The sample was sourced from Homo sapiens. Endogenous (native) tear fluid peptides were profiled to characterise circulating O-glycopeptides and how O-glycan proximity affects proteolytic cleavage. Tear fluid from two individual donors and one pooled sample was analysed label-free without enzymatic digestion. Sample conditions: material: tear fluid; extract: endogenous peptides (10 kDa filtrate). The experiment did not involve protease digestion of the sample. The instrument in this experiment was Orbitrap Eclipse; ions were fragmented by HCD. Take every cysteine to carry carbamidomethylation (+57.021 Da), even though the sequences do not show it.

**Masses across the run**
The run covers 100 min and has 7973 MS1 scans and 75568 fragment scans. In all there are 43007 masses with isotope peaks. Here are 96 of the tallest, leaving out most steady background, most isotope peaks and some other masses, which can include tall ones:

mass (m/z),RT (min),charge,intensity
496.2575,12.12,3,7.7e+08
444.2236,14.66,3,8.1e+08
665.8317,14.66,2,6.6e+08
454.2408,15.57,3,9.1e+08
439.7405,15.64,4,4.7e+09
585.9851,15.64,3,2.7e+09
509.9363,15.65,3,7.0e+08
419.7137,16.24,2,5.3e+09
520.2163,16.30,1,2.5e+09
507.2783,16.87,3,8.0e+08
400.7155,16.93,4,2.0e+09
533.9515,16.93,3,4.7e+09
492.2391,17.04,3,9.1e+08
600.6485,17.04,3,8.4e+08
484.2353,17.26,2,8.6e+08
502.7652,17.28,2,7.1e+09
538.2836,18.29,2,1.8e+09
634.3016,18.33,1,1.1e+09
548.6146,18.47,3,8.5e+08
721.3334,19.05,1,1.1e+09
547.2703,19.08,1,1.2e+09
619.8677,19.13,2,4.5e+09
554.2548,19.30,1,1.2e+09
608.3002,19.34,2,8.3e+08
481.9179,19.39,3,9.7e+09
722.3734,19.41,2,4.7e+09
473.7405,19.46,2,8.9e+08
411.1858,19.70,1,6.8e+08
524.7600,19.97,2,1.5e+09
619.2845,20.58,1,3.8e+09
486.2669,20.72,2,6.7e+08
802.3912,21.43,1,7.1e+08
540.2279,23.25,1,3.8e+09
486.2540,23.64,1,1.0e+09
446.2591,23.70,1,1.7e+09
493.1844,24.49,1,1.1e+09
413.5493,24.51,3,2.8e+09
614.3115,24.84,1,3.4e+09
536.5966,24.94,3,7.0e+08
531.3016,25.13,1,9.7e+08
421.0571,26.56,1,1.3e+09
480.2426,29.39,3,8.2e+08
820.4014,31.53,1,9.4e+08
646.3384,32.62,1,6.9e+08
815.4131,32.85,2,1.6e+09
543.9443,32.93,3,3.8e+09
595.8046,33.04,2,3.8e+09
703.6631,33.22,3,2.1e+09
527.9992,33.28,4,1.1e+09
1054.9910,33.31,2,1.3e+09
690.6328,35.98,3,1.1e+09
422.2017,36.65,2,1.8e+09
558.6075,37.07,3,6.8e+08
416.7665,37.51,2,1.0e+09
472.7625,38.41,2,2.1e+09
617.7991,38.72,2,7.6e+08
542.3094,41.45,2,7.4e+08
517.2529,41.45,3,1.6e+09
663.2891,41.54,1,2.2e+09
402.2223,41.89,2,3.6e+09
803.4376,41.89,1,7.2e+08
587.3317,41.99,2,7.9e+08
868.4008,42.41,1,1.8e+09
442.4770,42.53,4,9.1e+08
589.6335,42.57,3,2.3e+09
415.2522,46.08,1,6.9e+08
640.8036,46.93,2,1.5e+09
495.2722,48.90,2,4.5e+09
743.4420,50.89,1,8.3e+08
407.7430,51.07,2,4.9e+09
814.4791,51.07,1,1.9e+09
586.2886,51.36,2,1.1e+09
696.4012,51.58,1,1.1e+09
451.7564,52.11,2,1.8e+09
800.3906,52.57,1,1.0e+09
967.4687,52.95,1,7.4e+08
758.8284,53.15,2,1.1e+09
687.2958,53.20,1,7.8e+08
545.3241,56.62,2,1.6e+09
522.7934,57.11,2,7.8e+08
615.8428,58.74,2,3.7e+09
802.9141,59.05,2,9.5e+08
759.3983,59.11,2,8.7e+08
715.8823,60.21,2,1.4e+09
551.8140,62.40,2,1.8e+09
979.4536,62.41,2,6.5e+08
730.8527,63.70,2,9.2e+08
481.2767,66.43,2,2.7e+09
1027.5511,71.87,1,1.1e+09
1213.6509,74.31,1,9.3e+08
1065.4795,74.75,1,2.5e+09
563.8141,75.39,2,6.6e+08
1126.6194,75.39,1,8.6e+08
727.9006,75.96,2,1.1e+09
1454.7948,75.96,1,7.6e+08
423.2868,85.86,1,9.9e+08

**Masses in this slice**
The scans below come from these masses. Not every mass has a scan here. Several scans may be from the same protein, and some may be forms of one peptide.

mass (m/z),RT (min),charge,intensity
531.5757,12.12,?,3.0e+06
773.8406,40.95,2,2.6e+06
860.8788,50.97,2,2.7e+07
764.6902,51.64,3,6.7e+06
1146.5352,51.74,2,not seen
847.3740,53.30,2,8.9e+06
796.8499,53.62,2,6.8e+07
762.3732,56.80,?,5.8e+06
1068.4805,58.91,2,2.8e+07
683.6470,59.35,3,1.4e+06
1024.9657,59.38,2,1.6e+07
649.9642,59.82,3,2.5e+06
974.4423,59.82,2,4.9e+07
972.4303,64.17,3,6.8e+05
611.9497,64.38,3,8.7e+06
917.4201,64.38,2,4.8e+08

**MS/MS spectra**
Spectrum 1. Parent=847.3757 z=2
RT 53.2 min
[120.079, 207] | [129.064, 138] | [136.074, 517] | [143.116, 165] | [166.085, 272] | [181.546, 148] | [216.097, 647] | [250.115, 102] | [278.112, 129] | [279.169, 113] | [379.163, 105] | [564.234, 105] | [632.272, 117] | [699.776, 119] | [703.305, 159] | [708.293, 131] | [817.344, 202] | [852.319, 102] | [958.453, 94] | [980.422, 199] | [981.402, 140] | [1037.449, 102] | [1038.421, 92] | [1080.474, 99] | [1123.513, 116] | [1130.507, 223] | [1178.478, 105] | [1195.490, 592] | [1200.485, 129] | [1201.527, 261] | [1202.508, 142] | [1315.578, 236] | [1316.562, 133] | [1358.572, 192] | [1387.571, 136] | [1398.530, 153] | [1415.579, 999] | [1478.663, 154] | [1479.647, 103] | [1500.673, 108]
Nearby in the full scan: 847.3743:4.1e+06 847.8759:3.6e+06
Peak assignments: 120.079 -> immonium F, 129.064 -> AG internal, 136.074 -> immonium Y, 166.085 -> y(1), 216.097 -> b(2), 250.115 -> NY-CO internal, 278.112 -> NY internal, 279.169 -> y(2), 379.163 -> b(3), 564.234 -> b(5), 699.776 -> b(13)-NH3 2+, 708.293 -> b(13) 2+, 958.453 -> y(8), 1080.474 -> b(10), 1130.507 -> y(10), 1178.478 -> b(11)-NH3, 1195.490 -> b(11), 1201.527 -> y(11), 1315.578 -> y(12), 1358.572 -> b(12), 1398.530 -> b(13)-NH3, 1415.579 -> b(13), 1478.663 -> y(13)
Candidate: TNYNAGDRSTDYGIF, 0.99
Source protein: Lysozyme C (LYZ, P61626)

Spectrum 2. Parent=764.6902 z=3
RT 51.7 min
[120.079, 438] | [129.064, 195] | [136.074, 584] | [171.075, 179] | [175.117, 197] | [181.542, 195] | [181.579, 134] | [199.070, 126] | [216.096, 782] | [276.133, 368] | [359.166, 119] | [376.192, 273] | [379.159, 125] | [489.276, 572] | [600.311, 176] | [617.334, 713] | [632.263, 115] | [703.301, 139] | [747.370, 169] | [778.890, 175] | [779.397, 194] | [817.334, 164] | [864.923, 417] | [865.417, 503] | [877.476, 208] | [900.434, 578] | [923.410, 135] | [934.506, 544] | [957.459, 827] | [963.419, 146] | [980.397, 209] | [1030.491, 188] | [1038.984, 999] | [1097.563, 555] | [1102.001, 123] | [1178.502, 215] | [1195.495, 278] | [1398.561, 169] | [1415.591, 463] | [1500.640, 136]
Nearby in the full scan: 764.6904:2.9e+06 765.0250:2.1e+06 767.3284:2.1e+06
Compared with scan 1, this peptide measures about 598.31 Da heavier. Recurring here: scan 1's b(2), b(3), b(11) and b(13). Shifted by that mass: scan 1's y(2) to 877.476 (y(7) here).
Peak assignments: 120.079 -> immonium F, 129.064 -> AG internal, 136.074 -> immonium Y, 175.117 -> y(1), 199.070 -> b(2)-NH3, 216.096 -> b(2), 276.133 -> FQ internal, 359.166 -> y(3)-NH3, 376.192 -> y(3), 379.159 -> b(3), 489.276 -> y(4), 600.311 -> y(5)-NH3, 617.334 -> y(5), 747.370 -> y(6)-NH3, 778.890 -> y(13) 2+, 779.397 -> y(13) 2+ 13C, 864.923 -> y(15) 2+, 865.417 -> y(15) 2+ 13C, 877.476 -> y(7), 900.434 -> y(16) 2+, 934.506 -> y(8), 957.459 -> y(17) 2+, 1038.984 -> y(18) 2+, 1097.563 -> y(9), 1195.495 -> b(11), 1398.561 -> b(13)-NH3, 1415.591 -> b(13)
Candidate: TNYNAGDRSTDYGIFQINSR, 0.99
Source protein: Lysozyme C (LYZ, P61626)

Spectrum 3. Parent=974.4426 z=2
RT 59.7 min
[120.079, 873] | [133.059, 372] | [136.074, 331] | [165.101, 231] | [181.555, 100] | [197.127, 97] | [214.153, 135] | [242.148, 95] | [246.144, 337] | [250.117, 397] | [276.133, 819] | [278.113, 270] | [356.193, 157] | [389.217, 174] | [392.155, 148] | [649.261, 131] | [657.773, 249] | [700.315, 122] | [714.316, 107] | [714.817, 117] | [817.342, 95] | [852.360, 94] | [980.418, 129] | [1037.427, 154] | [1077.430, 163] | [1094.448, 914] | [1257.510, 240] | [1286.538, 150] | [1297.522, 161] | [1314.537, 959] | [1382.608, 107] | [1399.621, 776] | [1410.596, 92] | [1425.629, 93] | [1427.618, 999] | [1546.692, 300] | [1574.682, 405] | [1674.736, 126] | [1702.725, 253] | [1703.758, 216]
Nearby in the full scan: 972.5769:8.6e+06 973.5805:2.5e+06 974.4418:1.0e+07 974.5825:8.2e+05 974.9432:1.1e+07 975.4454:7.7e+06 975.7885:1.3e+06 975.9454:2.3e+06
Peak assignments: 120.079 -> immonium F, 133.059 -> y(1), 136.074 -> immonium Y, 214.153 -> QI-CO internal, 242.148 -> QI internal, 246.144 -> y(2), 250.117 -> a(2), 276.133 -> FQ internal, 278.113 -> b(2), 356.193 -> y(3)-H2O, 389.217 -> IFQ internal, 392.155 -> b(3), 649.261 -> b(12)-NH3 2+, 657.773 -> b(12) 2+, 714.316 -> b(13) 2+, 714.817 -> b(13) 2+ 13C, 1077.430 -> b(10)-NH3, 1094.448 -> b(10), 1257.510 -> b(11), 1286.538 -> a(12), 1297.522 -> b(12)-NH3, 1314.537 -> b(12), 1399.621 -> a(13), 1410.596 -> b(13)-NH3, 1427.618 -> b(13), 1546.692 -> a(14), 1574.682 -> b(14), 1702.725 -> b(15)
Candidate: NYNAGDRSTDYGIFQIN, 0.99
Source protein: Lysozyme C (LYZ, P61626)

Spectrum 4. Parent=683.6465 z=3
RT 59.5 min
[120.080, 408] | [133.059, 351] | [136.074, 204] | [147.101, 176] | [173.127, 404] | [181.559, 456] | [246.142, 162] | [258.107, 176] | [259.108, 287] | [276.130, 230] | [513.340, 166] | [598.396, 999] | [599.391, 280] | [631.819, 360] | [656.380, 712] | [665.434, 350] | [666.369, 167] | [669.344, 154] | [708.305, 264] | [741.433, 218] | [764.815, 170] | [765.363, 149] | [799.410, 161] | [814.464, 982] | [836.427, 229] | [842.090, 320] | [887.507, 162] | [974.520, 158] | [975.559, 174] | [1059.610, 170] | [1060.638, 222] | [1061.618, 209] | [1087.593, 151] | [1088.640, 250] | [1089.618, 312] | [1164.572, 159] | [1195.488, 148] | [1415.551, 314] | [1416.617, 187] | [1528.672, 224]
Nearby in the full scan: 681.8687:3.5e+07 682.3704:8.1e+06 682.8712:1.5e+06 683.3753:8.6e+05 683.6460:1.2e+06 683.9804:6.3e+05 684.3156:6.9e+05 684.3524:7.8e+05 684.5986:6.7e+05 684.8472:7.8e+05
Compared with scan 3, the neutral mass is about 101.05 Da heavier. The peaks in common include that scan's y(1) and y(2). Shifted by that mass, divided by the ion's charge: that scan's b(10) to 1195.488 (b(11) here), b(12) 2+ to 708.305 (b(13) 2+ here), b(13) to 1528.672 (b(14) here).
Peak assignments: 120.080 -> immonium F, 133.059 -> y(1), 136.074 -> immonium Y, 246.142 -> y(2), 708.305 -> b(13) 2+, 1195.488 -> b(11), 1415.551 -> b(13), 1528.672 -> b(14)
Candidate: TNYNAGDRSTDYGIFQIN, 0.90
Source protein: Lysozyme C (LYZ, P61626)

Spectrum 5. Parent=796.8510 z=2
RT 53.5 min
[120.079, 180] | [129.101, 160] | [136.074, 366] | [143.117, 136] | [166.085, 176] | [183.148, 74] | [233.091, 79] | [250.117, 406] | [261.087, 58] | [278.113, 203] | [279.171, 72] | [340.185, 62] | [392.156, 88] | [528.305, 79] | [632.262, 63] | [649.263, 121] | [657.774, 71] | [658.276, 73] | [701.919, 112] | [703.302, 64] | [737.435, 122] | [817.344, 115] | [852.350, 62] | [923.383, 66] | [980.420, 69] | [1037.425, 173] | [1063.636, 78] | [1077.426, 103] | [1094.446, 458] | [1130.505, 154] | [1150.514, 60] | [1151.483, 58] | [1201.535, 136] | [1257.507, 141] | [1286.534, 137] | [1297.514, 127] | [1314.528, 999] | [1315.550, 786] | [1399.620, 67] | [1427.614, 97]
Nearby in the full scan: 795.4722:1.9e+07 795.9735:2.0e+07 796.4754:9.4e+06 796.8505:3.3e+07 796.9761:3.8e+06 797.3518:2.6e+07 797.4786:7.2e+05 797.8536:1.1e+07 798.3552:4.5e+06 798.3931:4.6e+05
Compared with scan 1, this peptide measures about 101.05 Da lighter. Recurring here: scan 1's y(1), y(2), y(10) and y(11). Shifted by that mass, divided by the ion's charge: that scan's b(3) to 278.113 (b(2) here), b(11) to 1094.446 (b(10) here), b(12) to 1257.507 (b(11) here), b(13) to 1314.528 (b(12) here), b(13) 2+ to 657.774 (b(12) 2+ here).
Peak assignments: 120.079 -> immonium F, 136.074 -> immonium Y, 166.085 -> y(1), 250.117 -> a(2), 261.087 -> b(2)-NH3, 278.113 -> b(2), 279.171 -> y(2), 392.156 -> b(3), 649.263 -> b(12)-NH3 2+, 657.774 -> b(12) 2+, 658.276 -> b(12) 2+ 13C, 1077.426 -> b(10)-NH3, 1094.446 -> b(10), 1130.505 -> y(10), 1201.535 -> y(11), 1257.507 -> b(11), 1286.534 -> a(12), 1297.514 -> b(12)-NH3, 1314.528 -> b(12), 1399.620 -> a(13), 1427.614 -> b(13)
Candidate: NYNAGDRSTDYGIF, 0.99
Source protein: Lysozyme C (LYZ, P61626)

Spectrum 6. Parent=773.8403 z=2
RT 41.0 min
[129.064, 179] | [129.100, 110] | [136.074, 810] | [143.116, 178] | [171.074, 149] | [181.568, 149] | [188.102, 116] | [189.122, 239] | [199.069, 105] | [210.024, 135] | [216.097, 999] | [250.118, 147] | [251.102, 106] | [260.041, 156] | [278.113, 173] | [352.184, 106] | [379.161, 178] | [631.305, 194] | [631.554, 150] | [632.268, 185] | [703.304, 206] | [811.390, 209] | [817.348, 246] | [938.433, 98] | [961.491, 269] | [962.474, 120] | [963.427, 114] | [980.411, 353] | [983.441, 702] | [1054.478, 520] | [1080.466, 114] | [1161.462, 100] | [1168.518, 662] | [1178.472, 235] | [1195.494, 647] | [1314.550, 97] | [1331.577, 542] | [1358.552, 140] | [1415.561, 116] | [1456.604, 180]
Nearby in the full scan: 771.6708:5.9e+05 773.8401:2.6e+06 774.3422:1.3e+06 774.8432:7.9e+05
Compared with scan 1, the neutral mass is about 147.07 Da lighter. Recurring here: that scan's b(2), b(3), b(10), b(11), b(12) and b(13). Shifted by that mass: scan 1's y(8) to 811.390 (y(7) here), y(10) to 983.441 (y(9) here), y(11) to 1054.478 (y(10) here), y(12) to 1168.518 (y(11) here), y(13) to 1331.577 (y(12) here).
Peak assignments: 129.064 -> AG internal, 136.074 -> immonium Y, 188.102 -> a(2), 189.122 -> y(2), 199.069 -> b(2)-NH3, 216.097 -> b(2), 250.118 -> NY-CO internal, 278.113 -> NY internal, 352.184 -> y(3), 379.161 -> b(3), 811.390 -> y(7), 983.441 -> y(9), 1054.478 -> y(10), 1080.466 -> b(10), 1168.518 -> y(11), 1178.472 -> b(11)-NH3, 1195.494 -> b(11), 1314.550 -> y(12)-NH3, 1331.577 -> y(12), 1358.552 -> b(12), 1415.561 -> b(13)
Candidate: TNYNAGDRSTDYGI, 0.99
Source protein: Lysozyme C (LYZ, P61626)

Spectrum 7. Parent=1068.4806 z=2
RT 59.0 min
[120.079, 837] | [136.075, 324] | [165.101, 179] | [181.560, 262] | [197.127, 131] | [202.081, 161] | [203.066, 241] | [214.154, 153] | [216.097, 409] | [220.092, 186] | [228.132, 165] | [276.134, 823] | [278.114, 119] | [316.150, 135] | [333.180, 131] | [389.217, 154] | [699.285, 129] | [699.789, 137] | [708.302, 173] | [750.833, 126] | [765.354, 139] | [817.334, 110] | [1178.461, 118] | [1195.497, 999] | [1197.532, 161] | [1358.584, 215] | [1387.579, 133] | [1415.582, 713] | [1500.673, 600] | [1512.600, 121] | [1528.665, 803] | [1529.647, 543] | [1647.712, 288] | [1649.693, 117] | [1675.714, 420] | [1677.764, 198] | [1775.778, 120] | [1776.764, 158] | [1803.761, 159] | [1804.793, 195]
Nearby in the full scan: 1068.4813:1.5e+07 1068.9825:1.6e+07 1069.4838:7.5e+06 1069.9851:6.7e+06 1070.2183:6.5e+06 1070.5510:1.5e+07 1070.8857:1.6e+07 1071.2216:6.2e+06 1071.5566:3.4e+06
Relative to scan 4, this peptide measures about 87.03 Da heavier. The peaks in common include scan 4's b(11), b(13) 2+ and b(14). Shifted by that mass: scan 4's y(1) to 220.092 (y(2) here), y(2) to 333.180 (y(3) here).
Peak assignments: 120.079 -> immonium F, 136.075 -> immonium Y, 202.081 -> y(2)-H2O, 203.066 -> y(2)-NH3, 216.097 -> b(2), 220.092 -> y(2), 228.132 -> IN internal, 276.134 -> FQ internal, 278.114 -> NY internal, 316.150 -> y(3)-NH3, 333.180 -> y(3), 389.217 -> IFQ internal, 699.285 -> b(13)-H2O 2+, 699.789 -> b(13)-NH3 2+, 708.302 -> b(13) 2+, 1178.461 -> b(11)-NH3, 1195.497 -> b(11), 1358.584 -> b(12), 1387.579 -> a(13), 1415.582 -> b(13), 1500.673 -> a(14), 1528.665 -> b(14), 1675.714 -> b(15), 1803.761 -> b(16)
Candidate: TNYNAGDRSTDYGIFQINS, 0.90
Source protein: Lysozyme C (LYZ, P61626)

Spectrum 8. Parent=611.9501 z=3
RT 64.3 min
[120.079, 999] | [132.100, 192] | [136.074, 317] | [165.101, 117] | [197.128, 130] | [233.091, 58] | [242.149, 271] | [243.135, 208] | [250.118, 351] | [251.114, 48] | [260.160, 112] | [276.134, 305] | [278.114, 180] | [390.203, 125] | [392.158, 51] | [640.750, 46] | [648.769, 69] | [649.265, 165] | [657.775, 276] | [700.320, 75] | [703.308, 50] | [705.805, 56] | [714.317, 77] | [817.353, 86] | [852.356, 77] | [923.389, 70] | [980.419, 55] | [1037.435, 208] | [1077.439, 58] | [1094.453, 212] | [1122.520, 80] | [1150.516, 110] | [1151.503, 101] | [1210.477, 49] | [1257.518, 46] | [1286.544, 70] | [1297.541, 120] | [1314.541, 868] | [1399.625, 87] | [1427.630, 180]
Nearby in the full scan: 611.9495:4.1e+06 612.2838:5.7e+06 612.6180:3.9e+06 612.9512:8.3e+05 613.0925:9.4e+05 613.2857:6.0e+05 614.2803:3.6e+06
Compared with scan 3, this peptide measures about 114.04 Da lighter. Recurring here: that scan's b(2), b(3), b(10), b(11), b(12), b(12) 2+, b(13) and b(13) 2+. Shifted by that mass: scan 3's y(2) to 132.100 (y(1) here).
Peak assignments: 120.079 -> immonium F, 132.100 -> y(1), 136.074 -> immonium Y, 242.149 -> y(2)-H2O, 243.135 -> y(2)-NH3, 250.118 -> a(2), 260.160 -> y(2), 276.134 -> FQ internal, 278.114 -> b(2), 390.203 -> y(3)-NH3, 392.158 -> b(3), 648.769 -> b(12)-H2O 2+, 649.265 -> b(12)-NH3 2+, 657.775 -> b(12) 2+, 705.805 -> b(13)-NH3 2+, 714.317 -> b(13) 2+, 1094.453 -> b(10), 1257.518 -> b(11), 1286.544 -> a(12), 1314.541 -> b(12), 1399.625 -> a(13), 1427.630 -> b(13)
Candidate: NYNAGDRSTDYGIFQI, 0.99
Source protein: Lysozyme C (LYZ, P61626)

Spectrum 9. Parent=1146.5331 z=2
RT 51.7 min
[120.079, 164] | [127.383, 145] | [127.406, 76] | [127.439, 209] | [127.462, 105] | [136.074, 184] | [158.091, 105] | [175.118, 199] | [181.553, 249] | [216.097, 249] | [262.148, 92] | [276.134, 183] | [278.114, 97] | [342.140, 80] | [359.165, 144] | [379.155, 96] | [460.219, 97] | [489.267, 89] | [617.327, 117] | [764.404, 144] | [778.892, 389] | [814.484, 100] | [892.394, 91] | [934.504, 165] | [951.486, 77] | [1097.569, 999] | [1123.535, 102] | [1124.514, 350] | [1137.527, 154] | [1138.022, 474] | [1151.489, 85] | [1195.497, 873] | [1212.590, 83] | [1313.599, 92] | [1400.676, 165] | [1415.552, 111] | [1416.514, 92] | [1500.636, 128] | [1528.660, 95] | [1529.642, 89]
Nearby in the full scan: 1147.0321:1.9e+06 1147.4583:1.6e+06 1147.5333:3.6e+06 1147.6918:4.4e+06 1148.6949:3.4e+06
The same neutral mass as scan 2, in a different charge state and at about the same time. Shared peaks include that scan's b(2), b(3), b(11), y(1), y(5), y(8), y(9) and y(13) 2+.
Peak assignments: 120.079 -> immonium F, 136.074 -> immonium Y, 158.091 -> y(1)-NH3, 175.118 -> y(1), 216.097 -> b(2), 262.148 -> y(2), 276.134 -> FQ internal, 278.114 -> NY internal, 359.165 -> y(3)-NH3, 379.155 -> b(3), 617.327 -> y(5), 764.404 -> y(6), 778.892 -> y(13) 2+, 892.394 -> b(8), 934.504 -> y(8), 1097.569 -> y(9), 1137.527 -> precursor-H2O 2+, 1138.022 -> precursor-NH3 2+, 1195.497 -> b(11), 1212.590 -> y(10), 1400.676 -> y(12), 1528.660 -> b(14)
Candidate: TNYNAGDRSTDYGIFQINSR, 0.99
Source protein: Lysozyme C (LYZ, P61626)

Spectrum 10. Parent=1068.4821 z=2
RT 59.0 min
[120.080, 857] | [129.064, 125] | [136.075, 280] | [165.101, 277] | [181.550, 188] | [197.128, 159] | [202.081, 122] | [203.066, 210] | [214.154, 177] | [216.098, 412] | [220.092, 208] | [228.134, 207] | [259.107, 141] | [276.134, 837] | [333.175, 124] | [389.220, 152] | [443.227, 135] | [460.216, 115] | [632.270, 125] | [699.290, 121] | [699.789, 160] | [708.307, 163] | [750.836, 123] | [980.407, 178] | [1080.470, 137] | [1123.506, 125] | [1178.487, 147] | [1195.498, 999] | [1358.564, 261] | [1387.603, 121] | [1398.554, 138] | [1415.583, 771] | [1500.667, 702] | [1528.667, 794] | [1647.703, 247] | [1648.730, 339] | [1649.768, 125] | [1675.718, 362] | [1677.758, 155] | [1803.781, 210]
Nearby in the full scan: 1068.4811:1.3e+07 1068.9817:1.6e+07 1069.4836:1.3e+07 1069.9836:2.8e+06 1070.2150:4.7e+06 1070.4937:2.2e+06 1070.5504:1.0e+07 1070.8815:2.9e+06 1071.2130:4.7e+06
The same precursor as scan 7 and at about the same time. The peaks in common include that scan's b(12), b(13), b(13) 2+, b(14), b(15), b(16), y(2) and y(3).
Peak assignments: 120.080 -> immonium F, 129.064 -> AG internal, 136.075 -> immonium Y, 202.081 -> y(2)-H2O, 203.066 -> y(2)-NH3, 216.098 -> b(2), 220.092 -> y(2), 228.134 -> IN internal, 276.134 -> FQ internal, 333.175 -> y(3), 389.220 -> IFQ internal, 443.227 -> y(4)-H2O, 460.216 -> DRST internal, 699.290 -> b(13)-H2O 2+, 699.789 -> b(13)-NH3 2+, 708.307 -> b(13) 2+, 1080.470 -> b(10), 1178.487 -> b(11)-NH3, 1195.498 -> b(11), 1358.564 -> b(12), 1398.554 -> b(13)-NH3, 1415.583 -> b(13), 1500.667 -> a(14), 1528.667 -> b(14), 1675.718 -> b(15), 1803.781 -> b(16)
Candidate: TNYNAGDRSTDYGIFQINS, 0.99
Source protein: Lysozyme C (LYZ, P61626)

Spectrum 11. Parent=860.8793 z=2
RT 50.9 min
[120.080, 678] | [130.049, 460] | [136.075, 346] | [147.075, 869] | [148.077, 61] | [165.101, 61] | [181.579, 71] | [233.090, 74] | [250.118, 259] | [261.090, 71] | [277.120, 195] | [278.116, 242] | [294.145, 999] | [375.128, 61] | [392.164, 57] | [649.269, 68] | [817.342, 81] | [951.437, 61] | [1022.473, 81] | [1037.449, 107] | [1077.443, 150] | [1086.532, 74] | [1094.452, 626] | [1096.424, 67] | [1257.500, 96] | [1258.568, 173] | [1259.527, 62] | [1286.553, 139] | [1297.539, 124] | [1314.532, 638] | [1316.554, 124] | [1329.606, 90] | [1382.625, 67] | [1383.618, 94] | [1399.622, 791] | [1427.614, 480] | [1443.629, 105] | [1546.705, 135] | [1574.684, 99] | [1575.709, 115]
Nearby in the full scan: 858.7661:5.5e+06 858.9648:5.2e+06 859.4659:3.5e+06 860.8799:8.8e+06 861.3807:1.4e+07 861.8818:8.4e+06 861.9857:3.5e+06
Compared with scan 8, this peptide measures about 113.08 Da lighter. Shared peaks include that scan's b(2), b(3), b(10), b(11), b(12) and b(13). Shifted by that mass: that scan's y(2) to 147.075 (y(1) here).
Peak assignments: 120.080 -> immonium F, 130.049 -> y(1)-NH3, 136.075 -> immonium Y, 147.075 -> y(1), 148.077 -> y(1) 13C, 250.118 -> a(2), 261.090 -> b(2)-NH3, 277.120 -> y(2)-NH3, 278.116 -> b(2), 294.145 -> y(2), 375.128 -> b(3)-NH3, 392.164 -> b(3), 649.269 -> b(12)-NH3 2+, 1077.443 -> b(10)-NH3, 1086.532 -> y(9), 1094.452 -> b(10), 1257.500 -> b(11), 1258.568 -> y(11), 1314.532 -> b(12), 1329.606 -> y(12), 1399.622 -> a(13), 1427.614 -> b(13), 1443.629 -> y(13), 1574.684 -> b(14)
Candidate: NYNAGDRSTDYGIFQ, 0.99
Source protein: Lysozyme C (LYZ, P61626)

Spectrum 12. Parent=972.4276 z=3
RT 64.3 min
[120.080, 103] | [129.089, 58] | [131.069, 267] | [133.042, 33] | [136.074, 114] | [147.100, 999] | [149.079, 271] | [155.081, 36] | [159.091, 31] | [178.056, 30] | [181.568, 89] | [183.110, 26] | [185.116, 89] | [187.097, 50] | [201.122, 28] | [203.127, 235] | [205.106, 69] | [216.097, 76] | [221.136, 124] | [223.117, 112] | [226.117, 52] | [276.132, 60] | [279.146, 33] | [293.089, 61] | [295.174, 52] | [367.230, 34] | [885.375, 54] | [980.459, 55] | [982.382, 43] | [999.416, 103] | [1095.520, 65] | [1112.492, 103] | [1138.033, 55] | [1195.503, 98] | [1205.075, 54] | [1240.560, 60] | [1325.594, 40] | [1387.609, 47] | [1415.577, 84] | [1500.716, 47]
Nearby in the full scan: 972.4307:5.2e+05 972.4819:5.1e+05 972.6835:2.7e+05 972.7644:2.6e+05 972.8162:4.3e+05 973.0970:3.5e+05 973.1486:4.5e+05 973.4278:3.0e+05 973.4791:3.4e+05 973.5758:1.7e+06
Against scan 9, this peptide measures about 623.21 Da heavier. Shared peaks include that scan's b(2) and b(11). Shifted by that mass: that scan's y(2) to 885.375 (y(6) here), y(5) to 1240.560 (y(9) here), y(6) to 1387.609 (y(10) here).
Peak assignments: 120.080 -> immonium F, 133.042 -> immonium C(cam), 136.074 -> immonium Y, 159.091 -> immonium W, 216.097 -> b(2), 293.089 -> y(2), 885.375 -> y(6), 982.382 -> y(7)-NH3, 999.416 -> y(7), 1112.492 -> y(8), 1195.503 -> b(11), 1240.560 -> y(9), 1387.609 -> y(10), 1415.577 -> b(13), 1500.716 -> y(11)
Candidate: TNYNAGDRSTDYGIFQINSRYWCN, 0.90
Source protein: Lysozyme C (LYZ, P61626)

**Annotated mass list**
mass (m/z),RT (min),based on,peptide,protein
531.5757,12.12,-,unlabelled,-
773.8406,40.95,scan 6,TNYNAGDRSTDYGI,LYZ
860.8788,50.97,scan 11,NYNAGDRSTDYGIFQ,LYZ
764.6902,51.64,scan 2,TNYNAGDRSTDYGIFQINSR,LYZ
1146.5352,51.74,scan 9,TNYNAGDRSTDYGIFQINSR,LYZ
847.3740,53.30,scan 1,TNYNAGDRSTDYGIF,LYZ
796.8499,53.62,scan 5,NYNAGDRSTDYGIF,LYZ
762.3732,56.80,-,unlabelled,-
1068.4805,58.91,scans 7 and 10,TNYNAGDRSTDYGIFQINS,LYZ
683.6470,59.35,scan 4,TNYNAGDRSTDYGIFQIN,LYZ
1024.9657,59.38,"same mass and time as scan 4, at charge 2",TNYNAGDRSTDYGIFQIN,LYZ
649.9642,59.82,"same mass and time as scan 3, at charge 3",NYNAGDRSTDYGIFQIN,LYZ
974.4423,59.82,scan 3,NYNAGDRSTDYGIFQIN,LYZ
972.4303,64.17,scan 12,TNYNAGDRSTDYGIFQINSRYWCN,LYZ
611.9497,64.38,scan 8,NYNAGDRSTDYGIFQI,LYZ
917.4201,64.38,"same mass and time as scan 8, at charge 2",NYNAGDRSTDYGIFQI,LYZ

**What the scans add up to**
- Scans 1, 2, 3, 4, 5, 6, 7, 8, 9, 10, 11 and 12: 10 peptides of Lysozyme C (LYZ, P61626). These scans cover residues 61-84 of its 148 residues.